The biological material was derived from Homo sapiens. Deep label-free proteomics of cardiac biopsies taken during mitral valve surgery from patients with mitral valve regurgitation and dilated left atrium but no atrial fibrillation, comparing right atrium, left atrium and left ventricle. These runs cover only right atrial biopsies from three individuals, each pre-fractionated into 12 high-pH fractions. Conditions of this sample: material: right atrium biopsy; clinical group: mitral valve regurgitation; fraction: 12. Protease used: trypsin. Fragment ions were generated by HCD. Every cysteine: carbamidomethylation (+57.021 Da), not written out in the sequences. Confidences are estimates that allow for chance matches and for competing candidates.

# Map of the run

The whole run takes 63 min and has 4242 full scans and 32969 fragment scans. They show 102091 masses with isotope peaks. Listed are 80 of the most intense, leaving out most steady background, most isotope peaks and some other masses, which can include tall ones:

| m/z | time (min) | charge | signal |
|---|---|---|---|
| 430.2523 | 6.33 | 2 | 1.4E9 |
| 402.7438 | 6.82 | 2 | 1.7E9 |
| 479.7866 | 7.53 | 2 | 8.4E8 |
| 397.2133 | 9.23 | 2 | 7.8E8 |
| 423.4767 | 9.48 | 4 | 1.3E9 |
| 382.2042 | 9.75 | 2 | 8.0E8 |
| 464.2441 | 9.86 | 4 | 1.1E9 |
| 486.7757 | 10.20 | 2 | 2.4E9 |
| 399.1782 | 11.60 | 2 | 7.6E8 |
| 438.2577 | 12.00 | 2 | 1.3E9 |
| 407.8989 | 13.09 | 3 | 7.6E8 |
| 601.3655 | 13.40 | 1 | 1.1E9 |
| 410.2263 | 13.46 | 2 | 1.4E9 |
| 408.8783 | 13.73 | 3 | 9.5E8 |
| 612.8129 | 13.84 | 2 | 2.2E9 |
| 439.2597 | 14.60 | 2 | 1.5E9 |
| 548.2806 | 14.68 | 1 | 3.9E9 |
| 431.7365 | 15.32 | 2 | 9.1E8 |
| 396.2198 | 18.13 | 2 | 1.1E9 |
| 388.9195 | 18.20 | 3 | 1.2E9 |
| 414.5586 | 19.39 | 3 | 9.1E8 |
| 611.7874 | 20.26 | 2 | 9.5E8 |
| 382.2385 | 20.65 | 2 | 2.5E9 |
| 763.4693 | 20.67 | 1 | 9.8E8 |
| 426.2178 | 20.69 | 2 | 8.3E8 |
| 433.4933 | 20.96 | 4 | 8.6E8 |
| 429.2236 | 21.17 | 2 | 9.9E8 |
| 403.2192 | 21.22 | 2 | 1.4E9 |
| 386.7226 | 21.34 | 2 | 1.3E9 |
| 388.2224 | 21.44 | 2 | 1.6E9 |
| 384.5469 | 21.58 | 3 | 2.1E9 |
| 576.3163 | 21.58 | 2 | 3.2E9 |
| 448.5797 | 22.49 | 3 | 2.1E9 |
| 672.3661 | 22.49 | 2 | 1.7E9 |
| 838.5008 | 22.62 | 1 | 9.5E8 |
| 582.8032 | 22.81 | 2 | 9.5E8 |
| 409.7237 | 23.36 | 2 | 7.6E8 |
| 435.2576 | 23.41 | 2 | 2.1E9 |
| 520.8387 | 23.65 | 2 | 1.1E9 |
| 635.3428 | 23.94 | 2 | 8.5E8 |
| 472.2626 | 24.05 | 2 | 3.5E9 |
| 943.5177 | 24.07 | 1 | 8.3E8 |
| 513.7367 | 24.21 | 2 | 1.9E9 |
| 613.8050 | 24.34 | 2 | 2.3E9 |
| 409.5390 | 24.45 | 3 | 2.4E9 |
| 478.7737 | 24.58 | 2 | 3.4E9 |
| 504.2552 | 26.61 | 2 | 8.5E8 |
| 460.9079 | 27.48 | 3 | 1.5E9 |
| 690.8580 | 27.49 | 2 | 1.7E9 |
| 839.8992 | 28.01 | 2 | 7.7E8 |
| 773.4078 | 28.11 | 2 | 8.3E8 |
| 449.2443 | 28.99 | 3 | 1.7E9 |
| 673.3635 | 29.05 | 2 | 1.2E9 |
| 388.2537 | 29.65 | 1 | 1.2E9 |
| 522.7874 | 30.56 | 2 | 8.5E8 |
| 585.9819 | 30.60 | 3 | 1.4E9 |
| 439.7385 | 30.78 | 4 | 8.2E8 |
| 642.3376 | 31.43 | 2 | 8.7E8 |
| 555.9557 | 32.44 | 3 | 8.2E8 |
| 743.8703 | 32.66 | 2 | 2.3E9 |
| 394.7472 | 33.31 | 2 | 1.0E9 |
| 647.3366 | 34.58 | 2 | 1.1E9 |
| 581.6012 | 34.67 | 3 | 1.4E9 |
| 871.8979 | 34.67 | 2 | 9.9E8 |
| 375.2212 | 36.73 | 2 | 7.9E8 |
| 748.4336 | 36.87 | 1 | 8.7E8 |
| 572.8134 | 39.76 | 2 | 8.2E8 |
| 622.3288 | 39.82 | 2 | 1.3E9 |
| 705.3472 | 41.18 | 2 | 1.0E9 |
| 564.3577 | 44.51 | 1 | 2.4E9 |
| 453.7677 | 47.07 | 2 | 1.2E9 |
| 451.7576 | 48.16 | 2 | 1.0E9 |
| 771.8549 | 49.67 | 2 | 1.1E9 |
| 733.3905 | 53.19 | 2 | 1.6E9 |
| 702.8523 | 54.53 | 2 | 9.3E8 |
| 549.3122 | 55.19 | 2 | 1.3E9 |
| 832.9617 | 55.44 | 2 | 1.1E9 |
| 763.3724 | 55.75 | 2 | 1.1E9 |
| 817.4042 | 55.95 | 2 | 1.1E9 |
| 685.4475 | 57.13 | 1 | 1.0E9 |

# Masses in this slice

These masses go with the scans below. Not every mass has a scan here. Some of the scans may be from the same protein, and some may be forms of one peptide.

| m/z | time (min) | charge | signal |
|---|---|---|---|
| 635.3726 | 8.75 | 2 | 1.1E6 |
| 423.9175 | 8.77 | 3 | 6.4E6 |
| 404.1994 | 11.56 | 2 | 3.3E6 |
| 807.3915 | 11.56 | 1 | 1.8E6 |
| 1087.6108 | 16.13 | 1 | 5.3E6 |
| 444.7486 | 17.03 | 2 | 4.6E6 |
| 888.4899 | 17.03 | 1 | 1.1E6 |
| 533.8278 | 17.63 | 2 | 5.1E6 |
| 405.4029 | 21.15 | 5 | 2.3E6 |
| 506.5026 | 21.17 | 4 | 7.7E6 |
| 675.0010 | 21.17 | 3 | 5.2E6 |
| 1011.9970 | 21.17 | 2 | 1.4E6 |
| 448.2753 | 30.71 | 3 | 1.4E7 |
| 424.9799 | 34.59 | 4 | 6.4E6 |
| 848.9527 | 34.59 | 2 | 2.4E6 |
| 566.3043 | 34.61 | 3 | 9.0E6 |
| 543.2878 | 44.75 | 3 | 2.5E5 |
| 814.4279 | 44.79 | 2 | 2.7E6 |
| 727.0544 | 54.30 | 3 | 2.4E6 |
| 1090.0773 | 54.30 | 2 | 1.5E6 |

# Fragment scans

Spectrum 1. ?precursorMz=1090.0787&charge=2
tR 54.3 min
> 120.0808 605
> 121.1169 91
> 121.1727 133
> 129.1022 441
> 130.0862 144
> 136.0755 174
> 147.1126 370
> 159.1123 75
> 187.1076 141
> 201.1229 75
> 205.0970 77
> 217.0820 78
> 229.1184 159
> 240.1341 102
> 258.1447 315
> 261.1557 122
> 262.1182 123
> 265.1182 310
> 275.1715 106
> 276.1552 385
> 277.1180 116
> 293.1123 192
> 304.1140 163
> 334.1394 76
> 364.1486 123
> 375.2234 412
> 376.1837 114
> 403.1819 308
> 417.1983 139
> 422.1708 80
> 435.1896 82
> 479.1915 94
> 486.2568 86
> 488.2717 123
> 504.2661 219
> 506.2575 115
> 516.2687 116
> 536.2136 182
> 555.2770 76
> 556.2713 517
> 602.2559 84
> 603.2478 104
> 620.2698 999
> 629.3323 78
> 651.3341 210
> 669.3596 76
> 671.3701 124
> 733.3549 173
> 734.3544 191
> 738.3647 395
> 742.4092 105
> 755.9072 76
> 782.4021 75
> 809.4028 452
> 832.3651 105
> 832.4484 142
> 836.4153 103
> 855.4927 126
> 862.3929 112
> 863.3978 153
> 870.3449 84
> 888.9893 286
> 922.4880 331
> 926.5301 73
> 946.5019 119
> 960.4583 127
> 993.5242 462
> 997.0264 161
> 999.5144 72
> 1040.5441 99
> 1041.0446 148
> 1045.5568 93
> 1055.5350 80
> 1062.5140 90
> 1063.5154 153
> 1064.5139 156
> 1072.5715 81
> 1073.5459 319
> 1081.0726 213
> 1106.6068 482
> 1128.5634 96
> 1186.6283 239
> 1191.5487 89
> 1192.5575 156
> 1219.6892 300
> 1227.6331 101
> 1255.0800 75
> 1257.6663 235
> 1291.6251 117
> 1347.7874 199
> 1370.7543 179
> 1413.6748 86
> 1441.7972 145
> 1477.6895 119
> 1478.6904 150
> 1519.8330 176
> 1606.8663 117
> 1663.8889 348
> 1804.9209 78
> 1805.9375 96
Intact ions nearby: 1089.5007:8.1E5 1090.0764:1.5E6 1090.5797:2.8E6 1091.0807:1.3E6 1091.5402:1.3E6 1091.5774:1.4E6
Candidates, best first:
1. VSTDLGSGDKILALASFEVEK [99%]
What each peak is:
* 120.0808 = immonium F
* 129.1022 = y1-H2O
* 130.0862 = y1-NH3
* 147.1126 = y1
* 159.1123 = a2
* 187.1076 = b2
* 201.1229 = int DL-CO
* 217.0820 = int TD
* 229.1184 = int DL
* 258.1447 = y2-H2O
* 276.1552 = y2
* 277.1180 = int FE
* 304.1140 = int STD
* 364.1486 = int SFE
* 375.2234 = y3
* 403.1819 = b4
* 417.1983 = int STDL
* 435.1896 = int ASFE
* 486.2568 = y4-H2O
* 488.2717 = a5
* 504.2661 = y4
* 516.2687 = b5
* 555.2770 = b6-H2O
* 629.3323 = b13++
* 651.3341 = y5
* 738.3647 = y6
* 755.9072 = b16-H2O++
* 809.4028 = y7
* 832.3651 = b9
* 832.4484 = y16++
* 888.9893 = y17++
* 922.4880 = y8
* 946.5019 = y18++
* 960.4583 = b10
* 993.5242 = y9
* 997.0264 = y19++
* 1040.5441 = y20++
* 1041.0446 = y20++ isotope
* 1045.5568 = a11
* 1055.5350 = b11-H2O
* 1073.5459 = b11
* 1081.0726 = precursor-H2O++
* 1106.6068 = y10
* 1186.6283 = b12
* 1219.6892 = y11
* 1257.6663 = b13
* 1347.7874 = y12
* 1370.7543 = b14
* 1441.7972 = b15
* 1519.8330 = y14
* 1606.8663 = y15
* 1663.8889 = y16
* 1804.9209 = b18
* 1805.9375 = b18 isotope
Likely co-fragmented peptide: EYFGGFGEVESIELPM[+15.9949]DNK, charge 2, m/z 1088.99; its peaks: y2 261.1557, b2 293.1123, y3 376.1837, y5 620.2698, y6 733.3549, y7 862.3929, y9 1062.5140, y10 1191.5487

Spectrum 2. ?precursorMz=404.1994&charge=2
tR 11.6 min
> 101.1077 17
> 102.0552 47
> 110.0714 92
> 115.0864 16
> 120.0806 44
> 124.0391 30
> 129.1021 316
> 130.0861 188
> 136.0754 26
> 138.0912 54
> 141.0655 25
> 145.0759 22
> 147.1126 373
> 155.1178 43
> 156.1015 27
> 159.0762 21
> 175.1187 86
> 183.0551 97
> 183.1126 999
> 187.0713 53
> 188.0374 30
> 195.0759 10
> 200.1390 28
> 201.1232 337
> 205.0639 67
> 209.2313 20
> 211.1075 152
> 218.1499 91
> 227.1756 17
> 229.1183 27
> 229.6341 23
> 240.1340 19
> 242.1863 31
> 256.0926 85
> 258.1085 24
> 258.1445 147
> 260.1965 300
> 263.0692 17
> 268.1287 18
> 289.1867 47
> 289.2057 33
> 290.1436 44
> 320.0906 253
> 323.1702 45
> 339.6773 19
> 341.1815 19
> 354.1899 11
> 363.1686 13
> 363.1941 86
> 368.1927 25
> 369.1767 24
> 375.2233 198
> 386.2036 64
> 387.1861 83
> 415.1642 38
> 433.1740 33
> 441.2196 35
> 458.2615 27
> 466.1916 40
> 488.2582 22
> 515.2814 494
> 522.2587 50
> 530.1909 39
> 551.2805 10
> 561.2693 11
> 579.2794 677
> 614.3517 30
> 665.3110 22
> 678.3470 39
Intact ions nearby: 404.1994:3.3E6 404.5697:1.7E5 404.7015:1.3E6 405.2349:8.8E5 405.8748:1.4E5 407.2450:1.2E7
Candidates, best first:
1. EVGM[+15.9949]DLK [99%]
What each peak is:
* 101.1077 = immonium K
* 102.0552 = a1
* 129.1021 = y1-H2O
* 130.0861 = y1-NH3
* 147.1126 = y1
* 201.1232 = a2
* 205.0639 = int GM[+15.9949]
* 211.1075 = b2-H2O
* 229.1183 = b2
* 242.1863 = y2-H2O
* 258.1445 = a3
* 260.1965 = y2
* 263.0692 = int M[+15.9949]D
* 268.1287 = b3-H2O
* 290.1436 = y5++
* 320.0906 = int GM[+15.9949]D
* 339.6773 = y6++
* 369.1767 = b4-CH4SO
* 375.2233 = y3
* 415.1642 = b4-H2O
* 433.1740 = b4
* 458.2615 = y4-CH4SO
* 515.2814 = y5-CH4SO
* 522.2587 = y4
* 530.1909 = b5-H2O
* 561.2693 = y5-H2O
* 579.2794 = y5
* 614.3517 = y6-CH4SO
* 678.3470 = y6

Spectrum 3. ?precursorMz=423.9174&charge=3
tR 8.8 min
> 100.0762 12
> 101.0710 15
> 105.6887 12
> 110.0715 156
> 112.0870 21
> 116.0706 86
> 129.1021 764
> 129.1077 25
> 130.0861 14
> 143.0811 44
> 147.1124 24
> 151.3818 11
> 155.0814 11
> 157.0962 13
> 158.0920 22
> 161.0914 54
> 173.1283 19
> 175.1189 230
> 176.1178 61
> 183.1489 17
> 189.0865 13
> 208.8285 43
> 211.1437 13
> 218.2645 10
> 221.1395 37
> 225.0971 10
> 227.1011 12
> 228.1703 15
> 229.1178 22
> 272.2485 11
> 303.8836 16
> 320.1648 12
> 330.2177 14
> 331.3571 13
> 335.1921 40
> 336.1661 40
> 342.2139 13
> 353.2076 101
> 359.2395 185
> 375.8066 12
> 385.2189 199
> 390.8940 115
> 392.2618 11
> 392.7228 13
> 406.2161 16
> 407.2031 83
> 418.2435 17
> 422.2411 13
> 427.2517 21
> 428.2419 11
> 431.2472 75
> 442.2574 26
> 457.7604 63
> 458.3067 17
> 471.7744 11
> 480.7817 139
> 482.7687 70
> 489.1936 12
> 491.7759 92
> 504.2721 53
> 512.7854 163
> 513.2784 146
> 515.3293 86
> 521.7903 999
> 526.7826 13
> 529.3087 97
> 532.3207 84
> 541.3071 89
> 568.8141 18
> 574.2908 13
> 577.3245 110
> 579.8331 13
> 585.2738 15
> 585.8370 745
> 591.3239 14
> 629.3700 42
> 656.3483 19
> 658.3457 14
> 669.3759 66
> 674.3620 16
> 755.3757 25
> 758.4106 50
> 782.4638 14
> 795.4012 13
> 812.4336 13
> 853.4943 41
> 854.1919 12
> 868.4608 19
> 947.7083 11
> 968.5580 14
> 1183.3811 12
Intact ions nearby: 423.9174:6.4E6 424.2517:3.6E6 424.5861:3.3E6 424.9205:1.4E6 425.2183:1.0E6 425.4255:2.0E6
Candidates, best first:
1. VKQRENGVALR [99%]
What each peak is:
* 101.0710 = immonium Q
* 112.0870 = immonium R-NH3
* 129.1021 = int GV-CO
* 157.0962 = int GV
* 158.0920 = y1-NH3
* 175.1189 = y1
* 211.1437 = b2-NH3
* 228.1703 = b2
* 342.2139 = y3-NH3
* 359.2395 = y3
* 390.8940 = y10+++
* 418.2435 = precursor-NH3+++
* 457.7604 = y8++
* 458.3067 = y4
* 482.7687 = b9-H2O++
* 491.7759 = b9++
* 512.7854 = y9-H2O++
* 513.2784 = y9-NH3++
* 515.3293 = y5
* 521.7903 = y9++
* 577.3245 = y10-NH3++
* 585.8370 = y10++
* 629.3700 = y6
* 758.4106 = y7
* 795.4012 = b7-NH3
* 812.4336 = b7

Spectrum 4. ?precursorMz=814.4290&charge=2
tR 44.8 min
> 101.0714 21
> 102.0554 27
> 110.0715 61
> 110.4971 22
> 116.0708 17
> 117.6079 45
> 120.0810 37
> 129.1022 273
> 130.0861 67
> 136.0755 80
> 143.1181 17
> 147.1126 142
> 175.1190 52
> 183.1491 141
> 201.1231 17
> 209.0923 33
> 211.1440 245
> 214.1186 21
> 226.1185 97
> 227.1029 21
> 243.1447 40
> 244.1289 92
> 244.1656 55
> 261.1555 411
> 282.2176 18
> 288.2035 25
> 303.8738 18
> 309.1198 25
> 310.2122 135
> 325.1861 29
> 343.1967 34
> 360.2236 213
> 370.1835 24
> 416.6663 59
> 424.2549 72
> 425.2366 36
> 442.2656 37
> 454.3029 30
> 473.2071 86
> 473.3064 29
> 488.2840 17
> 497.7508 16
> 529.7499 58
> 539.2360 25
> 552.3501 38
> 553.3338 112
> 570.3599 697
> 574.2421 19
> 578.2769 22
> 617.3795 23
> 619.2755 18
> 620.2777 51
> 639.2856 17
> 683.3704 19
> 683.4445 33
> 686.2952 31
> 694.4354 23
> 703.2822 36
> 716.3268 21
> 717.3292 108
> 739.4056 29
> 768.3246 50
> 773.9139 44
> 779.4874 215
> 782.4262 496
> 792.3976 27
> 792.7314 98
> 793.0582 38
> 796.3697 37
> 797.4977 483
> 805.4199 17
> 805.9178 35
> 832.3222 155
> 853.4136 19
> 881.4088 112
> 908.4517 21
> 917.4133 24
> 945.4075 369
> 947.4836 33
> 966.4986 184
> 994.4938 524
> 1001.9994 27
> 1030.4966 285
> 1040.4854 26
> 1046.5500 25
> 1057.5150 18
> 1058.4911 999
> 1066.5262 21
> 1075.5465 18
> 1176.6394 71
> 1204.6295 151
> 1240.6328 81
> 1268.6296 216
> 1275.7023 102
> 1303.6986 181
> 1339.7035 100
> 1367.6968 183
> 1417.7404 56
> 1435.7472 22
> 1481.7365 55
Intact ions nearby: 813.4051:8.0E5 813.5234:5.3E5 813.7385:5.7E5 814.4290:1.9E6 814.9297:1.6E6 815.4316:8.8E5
Candidates, best first:
1. [+42.0106]-GNRGM[+15.9949]EELIPLVNK [99%]
What each peak is:
* 102.0554 = immonium E
* 129.1022 = y1-H2O
* 130.0861 = y1-NH3
* 147.1126 = y1
* 183.1491 = int IP-CO
* 211.1440 = int IP
* 214.1186 = int VN
* 243.1447 = y2-H2O
* 244.1289 = y2-NH3
* 261.1555 = y2
* 310.2122 = int PLV
* 343.1967 = y3-NH3
* 360.2236 = y3
* 370.1835 = b3
* 416.6663 = b7++
* 424.2549 = int PLVN
* 473.2071 = b8++
* 473.3064 = y4
* 529.7499 = b9++
* 553.3338 = y5-NH3
* 570.3599 = y5
* 574.2421 = b5
* 578.2769 = b10++
* 639.2856 = b6-CH4SO
* 683.4445 = y6
* 703.2822 = b6
* 768.3246 = b7-CH4SO
* 782.4262 = precursor-CH4SO++
* 805.4199 = precursor-H2O++
* 805.9178 = precursor-NH3++
* 832.3222 = b7
* 881.4088 = b8-CH4SO
* 917.4133 = a8
* 945.4075 = b8
* 994.4938 = b9-CH4SO
* 1030.4966 = a9
* 1040.4854 = b9-H2O
* 1058.4911 = b9
* 1204.6295 = b11-CH4SO
* 1240.6328 = a11
* 1268.6296 = b11
* 1303.6986 = b12-CH4SO
* 1339.7035 = a12
* 1367.6968 = b12
* 1417.7404 = b13-CH4SO
* 1481.7365 = b13

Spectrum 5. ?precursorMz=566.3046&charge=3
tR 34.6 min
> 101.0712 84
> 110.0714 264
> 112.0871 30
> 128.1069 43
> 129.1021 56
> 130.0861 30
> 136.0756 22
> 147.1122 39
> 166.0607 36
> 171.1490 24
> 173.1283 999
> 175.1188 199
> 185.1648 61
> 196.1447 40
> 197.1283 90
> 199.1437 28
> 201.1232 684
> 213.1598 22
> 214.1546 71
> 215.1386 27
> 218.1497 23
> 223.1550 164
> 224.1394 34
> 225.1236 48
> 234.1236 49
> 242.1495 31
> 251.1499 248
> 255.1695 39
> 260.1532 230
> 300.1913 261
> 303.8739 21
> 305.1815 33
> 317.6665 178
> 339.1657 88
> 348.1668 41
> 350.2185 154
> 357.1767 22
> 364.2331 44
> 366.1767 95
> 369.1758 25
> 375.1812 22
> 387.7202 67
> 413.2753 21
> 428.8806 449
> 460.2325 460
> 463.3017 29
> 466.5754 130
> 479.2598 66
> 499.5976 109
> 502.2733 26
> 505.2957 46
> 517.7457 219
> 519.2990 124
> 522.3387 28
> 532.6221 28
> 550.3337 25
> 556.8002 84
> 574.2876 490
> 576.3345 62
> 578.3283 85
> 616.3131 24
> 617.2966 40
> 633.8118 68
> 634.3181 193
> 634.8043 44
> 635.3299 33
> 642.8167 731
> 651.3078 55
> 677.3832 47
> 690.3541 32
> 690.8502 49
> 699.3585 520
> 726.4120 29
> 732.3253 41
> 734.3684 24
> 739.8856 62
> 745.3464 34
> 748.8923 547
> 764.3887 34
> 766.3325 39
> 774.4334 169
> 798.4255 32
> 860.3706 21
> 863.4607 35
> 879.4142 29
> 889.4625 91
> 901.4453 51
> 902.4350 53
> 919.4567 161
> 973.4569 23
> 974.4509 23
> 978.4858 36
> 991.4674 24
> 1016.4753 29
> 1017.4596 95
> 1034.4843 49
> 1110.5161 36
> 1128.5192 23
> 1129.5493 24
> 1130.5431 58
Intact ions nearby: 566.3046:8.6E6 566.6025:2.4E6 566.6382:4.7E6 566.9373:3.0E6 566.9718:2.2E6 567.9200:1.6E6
Candidates, best first:
1. TVVLHIDGLDDTSRR [99%]
What each peak is:
* 110.0714 = immonium H
* 112.0871 = immonium R-NH3
* 171.1490 = int VV-CO
* 173.1283 = a2
* 175.1188 = y1
* 185.1648 = int VL-CO
* 199.1437 = int VV
* 201.1232 = b2
* 213.1598 = int VL
* 251.1499 = y4-H2O++
* 260.1532 = y4++
* 300.1913 = b3
* 317.6665 = y5++
* 350.2185 = int VLH
* 364.2331 = int LHI
* 366.1767 = y6-H2O++
* 375.1812 = y6++
* 413.2753 = b4
* 460.2325 = y8++
* 463.3017 = int VLHI
* 466.5754 = y12+++
* 479.2598 = int LHID
* 499.5976 = y13+++
* 502.2733 = y4-NH3
* 517.7457 = y9++
* 519.2990 = y4
* 522.3387 = a5
* 532.6221 = y14+++
* 550.3337 = b5
* 574.2876 = y10++
* 616.3131 = y5-H2O
* 617.2966 = y5-NH3
* 633.8118 = y11-H2O++
* 642.8167 = y11++
* 690.3541 = y12-H2O++
* 690.8502 = y12-NH3++
* 699.3585 = y12++
* 732.3253 = y6-NH3
* 739.8856 = y13-H2O++
* 748.8923 = y13++
* 798.4255 = y14++
* 901.4453 = y8-H2O
* 902.4350 = y8-NH3
* 919.4567 = y8
* 1016.4753 = y9-H2O
* 1017.4596 = y9-NH3
* 1034.4843 = y9
* 1129.5493 = y10-H2O
* 1130.5431 = y10-NH3

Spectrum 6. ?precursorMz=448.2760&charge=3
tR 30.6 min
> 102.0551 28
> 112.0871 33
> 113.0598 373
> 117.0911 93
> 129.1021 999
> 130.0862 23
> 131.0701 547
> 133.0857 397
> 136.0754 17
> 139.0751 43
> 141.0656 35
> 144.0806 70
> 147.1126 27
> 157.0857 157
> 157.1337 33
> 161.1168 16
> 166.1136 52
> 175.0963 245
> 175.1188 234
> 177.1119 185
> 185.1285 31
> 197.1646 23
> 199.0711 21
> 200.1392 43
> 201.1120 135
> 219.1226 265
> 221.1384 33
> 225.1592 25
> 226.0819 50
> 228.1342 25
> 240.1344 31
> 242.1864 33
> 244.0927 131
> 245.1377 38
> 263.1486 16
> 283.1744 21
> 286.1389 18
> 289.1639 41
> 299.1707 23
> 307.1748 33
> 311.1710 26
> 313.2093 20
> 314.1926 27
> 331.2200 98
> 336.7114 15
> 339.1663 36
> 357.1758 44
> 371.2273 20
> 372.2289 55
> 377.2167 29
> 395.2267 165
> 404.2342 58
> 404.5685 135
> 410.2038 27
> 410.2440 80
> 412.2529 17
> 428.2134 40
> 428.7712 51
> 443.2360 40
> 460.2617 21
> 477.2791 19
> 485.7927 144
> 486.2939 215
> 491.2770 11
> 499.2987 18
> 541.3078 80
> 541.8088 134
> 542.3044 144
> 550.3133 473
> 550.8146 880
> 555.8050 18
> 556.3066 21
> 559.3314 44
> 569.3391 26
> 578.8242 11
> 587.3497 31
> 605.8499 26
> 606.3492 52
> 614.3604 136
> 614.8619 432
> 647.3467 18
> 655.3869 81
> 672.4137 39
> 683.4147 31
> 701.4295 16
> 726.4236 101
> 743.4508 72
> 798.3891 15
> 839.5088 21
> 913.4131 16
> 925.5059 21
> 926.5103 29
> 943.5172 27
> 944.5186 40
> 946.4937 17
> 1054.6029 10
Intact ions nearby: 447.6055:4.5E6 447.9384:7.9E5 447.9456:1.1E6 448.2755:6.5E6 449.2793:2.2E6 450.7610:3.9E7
Candidates, best first:
1. LDKGLAALVRER picked at isotope +2 [45%]
2. LKDGLAALVRER picked at isotope +2 [20%]
3. LDKGALALVRER picked at isotope +2 [5%]
4. something else [30%]
What each peak is, assuming the first:
* 102.0551 = immonium E
* 112.0871 = immonium R-NH3
* 175.1188 = y1
* 336.7114 = y5++
* 372.2289 = y6++
* 443.2360 = y3-NH3
* 460.2617 = y3
* 542.3044 = y4-NH3
* 559.3314 = y4
* 605.8499 = y11-NH3++
* 606.3492 = y11-NH3++ isotope
* 614.3604 = y11++
* 614.8619 = y11++ isotope
* 655.3869 = y5-NH3
* 672.4137 = y5
* 726.4236 = y6-NH3
* 743.4508 = y6

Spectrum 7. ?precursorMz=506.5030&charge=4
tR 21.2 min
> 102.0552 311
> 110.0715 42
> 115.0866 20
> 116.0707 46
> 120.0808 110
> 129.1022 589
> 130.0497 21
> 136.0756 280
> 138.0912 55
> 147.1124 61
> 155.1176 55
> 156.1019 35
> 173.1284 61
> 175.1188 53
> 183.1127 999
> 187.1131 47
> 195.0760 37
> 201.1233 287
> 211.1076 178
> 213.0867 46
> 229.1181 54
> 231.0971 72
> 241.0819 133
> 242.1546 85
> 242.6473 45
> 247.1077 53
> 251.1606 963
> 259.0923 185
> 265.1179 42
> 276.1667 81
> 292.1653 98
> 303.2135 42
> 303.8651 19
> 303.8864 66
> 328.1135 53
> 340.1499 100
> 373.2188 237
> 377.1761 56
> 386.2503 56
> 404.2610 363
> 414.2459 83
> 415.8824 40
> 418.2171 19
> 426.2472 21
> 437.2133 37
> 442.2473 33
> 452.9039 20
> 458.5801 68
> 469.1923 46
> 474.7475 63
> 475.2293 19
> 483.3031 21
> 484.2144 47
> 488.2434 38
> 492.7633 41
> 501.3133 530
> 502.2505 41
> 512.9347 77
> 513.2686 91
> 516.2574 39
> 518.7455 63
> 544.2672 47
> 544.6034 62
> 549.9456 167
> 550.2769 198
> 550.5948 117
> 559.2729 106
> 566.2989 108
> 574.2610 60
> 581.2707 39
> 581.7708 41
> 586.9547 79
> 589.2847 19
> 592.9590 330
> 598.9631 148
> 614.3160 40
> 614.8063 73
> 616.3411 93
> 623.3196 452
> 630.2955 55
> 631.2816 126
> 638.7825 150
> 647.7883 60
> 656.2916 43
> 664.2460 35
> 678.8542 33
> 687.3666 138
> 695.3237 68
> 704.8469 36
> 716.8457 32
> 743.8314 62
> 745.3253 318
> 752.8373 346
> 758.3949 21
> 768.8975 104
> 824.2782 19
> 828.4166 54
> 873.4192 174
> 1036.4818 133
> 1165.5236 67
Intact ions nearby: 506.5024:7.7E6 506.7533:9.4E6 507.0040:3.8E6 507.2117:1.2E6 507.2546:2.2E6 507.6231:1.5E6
Candidates, best first:
1. EVEEYKNFRPDDPTRK [99%]
What each peak is:
* 102.0552 = a1
* 120.0808 = immonium F
* 129.1022 = y1-H2O
* 136.0756 = immonium Y
* 147.1124 = y1
* 201.1233 = a2
* 211.1076 = b2-H2O
* 213.0867 = int PD
* 229.1181 = b2
* 231.0971 = int EE-CO
* 241.0819 = int EE-H2O
* 242.1546 = y4-H2O++
* 242.6473 = y4-NH3++
* 251.1606 = y4++
* 259.0923 = int EE
* 292.1653 = int YK
* 303.2135 = y2
* 328.1135 = int PDD
* 340.1499 = b3-H2O
* 386.2503 = y3-H2O
* 404.2610 = y3
* 415.8824 = y10+++
* 418.2171 = int NFR
* 458.5801 = y11+++
* 469.1923 = b4-H2O
* 483.3031 = y4-H2O
* 484.2144 = int RPDD
* 492.7633 = y8++
* 501.3133 = y4
* 502.2505 = precursor-NH3++++
* 512.9347 = y12+++
* 513.2686 = y12+++ isotope
* 516.2574 = int FRPD
* 566.2989 = y9++
* 574.2610 = b14+++
* 589.2847 = b9-H2O++
* 598.9631 = y14+++
* 614.3160 = y10-H2O++
* 614.8063 = y10-NH3++
* 616.3411 = y5
* 623.3196 = y10++
* 678.8542 = y11-NH3++
* 687.3666 = y11++
* 695.3237 = b11-H2O++
* 752.8373 = b12-H2O++
* 768.8975 = y12++
* 828.4166 = y7

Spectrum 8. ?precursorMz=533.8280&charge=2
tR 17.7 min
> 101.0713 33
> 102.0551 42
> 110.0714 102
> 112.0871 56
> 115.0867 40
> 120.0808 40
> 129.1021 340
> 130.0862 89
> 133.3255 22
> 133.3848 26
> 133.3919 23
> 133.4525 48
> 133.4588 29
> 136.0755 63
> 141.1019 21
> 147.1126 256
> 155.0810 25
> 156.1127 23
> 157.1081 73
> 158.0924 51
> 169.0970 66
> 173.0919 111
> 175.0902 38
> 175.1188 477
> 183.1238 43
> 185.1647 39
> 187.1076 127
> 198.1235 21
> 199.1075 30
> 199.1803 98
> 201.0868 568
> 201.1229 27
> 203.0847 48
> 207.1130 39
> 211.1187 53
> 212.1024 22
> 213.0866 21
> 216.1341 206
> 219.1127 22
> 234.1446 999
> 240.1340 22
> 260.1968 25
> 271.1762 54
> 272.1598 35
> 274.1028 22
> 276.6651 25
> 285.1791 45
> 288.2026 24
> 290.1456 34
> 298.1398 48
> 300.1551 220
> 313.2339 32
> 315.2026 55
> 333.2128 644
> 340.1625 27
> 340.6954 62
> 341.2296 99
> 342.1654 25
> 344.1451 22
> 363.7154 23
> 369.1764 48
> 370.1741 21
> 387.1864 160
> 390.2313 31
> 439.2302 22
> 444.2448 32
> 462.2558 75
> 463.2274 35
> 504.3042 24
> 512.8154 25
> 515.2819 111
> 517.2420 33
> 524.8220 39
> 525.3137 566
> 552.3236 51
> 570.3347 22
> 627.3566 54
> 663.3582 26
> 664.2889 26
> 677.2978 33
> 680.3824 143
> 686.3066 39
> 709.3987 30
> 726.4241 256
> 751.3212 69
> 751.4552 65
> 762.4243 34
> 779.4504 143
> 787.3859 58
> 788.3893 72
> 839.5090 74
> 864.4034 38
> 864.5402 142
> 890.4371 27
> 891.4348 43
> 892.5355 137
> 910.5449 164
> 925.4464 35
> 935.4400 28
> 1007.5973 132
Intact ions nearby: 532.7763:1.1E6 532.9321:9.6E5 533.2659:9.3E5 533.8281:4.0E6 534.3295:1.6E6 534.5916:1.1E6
Candidates, best first:
1. RAIPNQVIR [99%]
What each peak is:
* 101.0713 = immonium Q
* 112.0871 = immonium R-NH3
* 157.1081 = y1-H2O
* 158.0924 = y1-NH3
* 175.1188 = y1
* 211.1187 = b2-NH3
* 271.1762 = y2-NH3
* 276.6651 = b5++
* 288.2026 = y2
* 313.2339 = a3
* 340.1625 = int PNQ
* 340.6954 = b6++
* 341.2296 = b3
* 363.7154 = y6++
* 390.2313 = b7++
* 439.2302 = int PNQV
* 524.8220 = precursor-H2O++
* 525.3137 = precursor-NH3++
* 552.3236 = b5
* 663.3582 = b6-NH3
* 680.3824 = b6
* 709.3987 = y6-NH3
* 726.4241 = y6
* 751.4552 = a7
* 762.4243 = b7-NH3
* 779.4504 = b7
* 839.5090 = y7
* 864.5402 = a8
* 892.5355 = b8
* 910.5449 = y8

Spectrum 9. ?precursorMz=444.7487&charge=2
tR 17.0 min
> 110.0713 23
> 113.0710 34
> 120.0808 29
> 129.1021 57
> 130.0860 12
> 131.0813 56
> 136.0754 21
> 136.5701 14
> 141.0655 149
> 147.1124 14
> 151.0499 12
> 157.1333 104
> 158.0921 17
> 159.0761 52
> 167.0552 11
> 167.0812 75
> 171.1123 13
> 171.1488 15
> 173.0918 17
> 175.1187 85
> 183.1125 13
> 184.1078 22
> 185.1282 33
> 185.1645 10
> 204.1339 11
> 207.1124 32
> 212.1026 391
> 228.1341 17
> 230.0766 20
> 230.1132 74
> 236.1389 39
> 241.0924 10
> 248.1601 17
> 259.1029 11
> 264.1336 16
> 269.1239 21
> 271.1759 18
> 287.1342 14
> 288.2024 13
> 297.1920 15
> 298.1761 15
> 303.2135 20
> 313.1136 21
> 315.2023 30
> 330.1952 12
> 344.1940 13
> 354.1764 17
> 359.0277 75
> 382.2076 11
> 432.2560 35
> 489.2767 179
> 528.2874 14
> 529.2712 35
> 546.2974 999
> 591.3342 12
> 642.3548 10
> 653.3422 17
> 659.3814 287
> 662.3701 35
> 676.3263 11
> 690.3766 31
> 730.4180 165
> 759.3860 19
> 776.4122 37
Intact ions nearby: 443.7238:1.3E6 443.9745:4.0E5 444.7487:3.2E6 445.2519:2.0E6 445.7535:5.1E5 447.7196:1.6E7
Candidates, best first:
1. GTALGGGSIR [99%]
What each peak is:
* 131.0813 = a2
* 141.0655 = b2-H2O
* 157.1333 = int AL-CO
* 158.0921 = y1-NH3
* 159.0761 = b2
* 171.1123 = int LG
* 173.0918 = int TA
* 175.1187 = y1
* 185.1282 = int AL
* 212.1026 = b3-H2O
* 228.1341 = int LGG
* 230.1132 = b3
* 236.1389 = y5-H2O++
* 259.1029 = int GGGS
* 271.1759 = y2-NH3
* 288.2024 = y2
* 330.1952 = y7++
* 382.2076 = b5-H2O
* 432.2560 = y4
* 489.2767 = y5
* 528.2874 = y6-H2O
* 529.2712 = y6-NH3
* 546.2974 = y6
* 642.3548 = y7-NH3
* 659.3814 = y7
* 730.4180 = y8

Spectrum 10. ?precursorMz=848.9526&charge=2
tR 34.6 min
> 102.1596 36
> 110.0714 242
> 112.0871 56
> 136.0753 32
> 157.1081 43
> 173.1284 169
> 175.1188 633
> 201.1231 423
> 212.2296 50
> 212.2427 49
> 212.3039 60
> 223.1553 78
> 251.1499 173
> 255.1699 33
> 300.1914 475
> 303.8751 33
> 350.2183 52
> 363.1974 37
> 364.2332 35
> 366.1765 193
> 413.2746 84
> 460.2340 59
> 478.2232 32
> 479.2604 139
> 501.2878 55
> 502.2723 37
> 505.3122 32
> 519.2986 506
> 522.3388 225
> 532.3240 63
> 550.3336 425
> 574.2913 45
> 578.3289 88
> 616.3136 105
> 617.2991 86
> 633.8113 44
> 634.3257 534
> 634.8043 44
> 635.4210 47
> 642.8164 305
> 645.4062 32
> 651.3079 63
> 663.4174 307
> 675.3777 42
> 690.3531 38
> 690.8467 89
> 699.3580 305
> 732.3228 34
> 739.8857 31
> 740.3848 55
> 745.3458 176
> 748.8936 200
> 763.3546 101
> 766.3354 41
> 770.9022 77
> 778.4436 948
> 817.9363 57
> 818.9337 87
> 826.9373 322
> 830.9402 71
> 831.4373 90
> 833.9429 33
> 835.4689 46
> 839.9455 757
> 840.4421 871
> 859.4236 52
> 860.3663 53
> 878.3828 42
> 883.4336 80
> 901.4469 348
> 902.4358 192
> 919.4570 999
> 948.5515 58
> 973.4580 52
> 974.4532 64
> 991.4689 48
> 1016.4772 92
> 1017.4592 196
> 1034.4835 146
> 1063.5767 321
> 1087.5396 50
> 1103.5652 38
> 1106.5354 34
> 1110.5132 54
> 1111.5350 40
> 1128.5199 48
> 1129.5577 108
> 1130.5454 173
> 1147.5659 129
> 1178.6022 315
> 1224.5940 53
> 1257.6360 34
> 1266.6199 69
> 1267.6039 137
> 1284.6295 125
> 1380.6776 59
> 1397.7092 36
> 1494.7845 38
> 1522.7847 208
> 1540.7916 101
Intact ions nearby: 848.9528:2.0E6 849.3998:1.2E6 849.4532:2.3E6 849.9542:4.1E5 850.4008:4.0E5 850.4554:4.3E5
Same neutral mass as scan 5, at another charge and at about the same time. Recurring here: scan 5's y4, y8, y8++, y9, y10++, y11++, y12++ and y13++.
Candidates, best first:
1. TVVLHIDGLDDTSRR [99%]
What each peak is:
* 110.0714 = immonium H
* 112.0871 = immonium R-NH3
* 157.1081 = y1-H2O
* 173.1284 = a2
* 175.1188 = y1
* 201.1231 = b2
* 223.1553 = int LH-CO
* 251.1499 = int LH
* 300.1914 = b3
* 350.2183 = int VLH
* 364.2332 = int LHI
* 366.1765 = int HID
* 413.2746 = b4
* 460.2340 = y8++
* 479.2604 = int LHID
* 501.2878 = y4-H2O
* 502.2723 = y4-NH3
* 519.2986 = y4
* 522.3388 = a5
* 532.3240 = b5-H2O
* 550.3336 = b5
* 574.2913 = y10++
* 616.3136 = y5-H2O
* 617.2991 = y5-NH3
* 633.8113 = y11-H2O++
* 634.3257 = y5
* 635.4210 = a6
* 642.8164 = y11++
* 645.4062 = b6-H2O
* 663.4174 = b6
* 690.3531 = y12-H2O++
* 690.8467 = y12-NH3++
* 699.3580 = y12++
* 732.3228 = y6-NH3
* 739.8857 = y13-H2O++
* 740.3848 = y13-NH3++
* 748.8936 = y13++
* 778.4436 = b7
* 835.4689 = b8
* 839.9455 = precursor-H2O++
* 840.4421 = precursor-NH3++
* 901.4469 = y8-H2O
* 902.4358 = y8-NH3
* 919.4570 = y8
* 948.5515 = b9
* 1016.4772 = y9-H2O
* 1017.4592 = y9-NH3
* 1034.4835 = y9
* 1063.5767 = b10
* 1129.5577 = y10-H2O
* 1130.5454 = y10-NH3
* 1147.5659 = y10
* 1178.6022 = b11
* 1266.6199 = y11-H2O
* 1267.6039 = y11-NH3
* 1284.6295 = y11
* 1380.6776 = y12-NH3
* 1397.7092 = y12
* 1494.7845 = a14
* 1522.7847 = b14

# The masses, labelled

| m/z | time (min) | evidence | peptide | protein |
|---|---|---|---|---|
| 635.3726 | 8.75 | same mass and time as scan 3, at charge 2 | VKQRENGVALR | PANK4 |
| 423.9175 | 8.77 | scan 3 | VKQRENGVALR | PANK4 |
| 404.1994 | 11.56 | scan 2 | EVGM[+15.9949]DLK | ADHFE1 |
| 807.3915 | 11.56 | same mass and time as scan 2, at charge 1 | EVGM[+15.9949]DLK | ADHFE1 |
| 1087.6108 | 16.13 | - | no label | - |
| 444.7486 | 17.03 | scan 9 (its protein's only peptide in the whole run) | GTALGGGSIR | WIPF1 (rests on one peptide) |
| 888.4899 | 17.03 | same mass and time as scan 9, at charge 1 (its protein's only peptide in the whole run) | GTALGGGSIR | WIPF1 (rests on one peptide) |
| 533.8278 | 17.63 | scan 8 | RAIPNQVIR | a variant or close relative of DNM2 |
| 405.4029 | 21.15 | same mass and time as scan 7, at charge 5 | EVEEYKNFRPDDPTRK | DNM2 |
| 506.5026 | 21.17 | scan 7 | EVEEYKNFRPDDPTRK | DNM2 |
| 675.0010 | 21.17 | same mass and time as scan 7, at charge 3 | EVEEYKNFRPDDPTRK | DNM2 |
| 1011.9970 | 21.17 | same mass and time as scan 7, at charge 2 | EVEEYKNFRPDDPTRK | DNM2 |
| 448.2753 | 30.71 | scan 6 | LDKGLAALVRER picked at isotope +2 (only a guess) | PANK4, if the peptide is right |
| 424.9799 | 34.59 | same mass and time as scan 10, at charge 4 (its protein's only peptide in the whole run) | TVVLHIDGLDDTSRR | ARMC1 (rests on one peptide) |
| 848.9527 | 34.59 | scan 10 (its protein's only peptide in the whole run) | TVVLHIDGLDDTSRR | ARMC1 (rests on one peptide) |
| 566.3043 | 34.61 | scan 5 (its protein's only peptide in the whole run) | TVVLHIDGLDDTSRR | ARMC1 (rests on one peptide) |
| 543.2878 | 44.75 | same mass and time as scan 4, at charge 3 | [+42.0106]-GNRGM[+15.9949]EELIPLVNK | DNM2 |
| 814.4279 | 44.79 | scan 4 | [+42.0106]-GNRGM[+15.9949]EELIPLVNK | DNM2 |
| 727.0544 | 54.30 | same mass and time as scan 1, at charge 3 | VSTDLGSGDKILALASFEVEK | LZIC |
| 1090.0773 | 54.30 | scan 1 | VSTDLGSGDKILALASFEVEK | LZIC |

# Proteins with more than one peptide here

- Scans 4, 7 and 8: 3 peptides of Dynamin-2 (DNM2, P50570) or of its close relatives.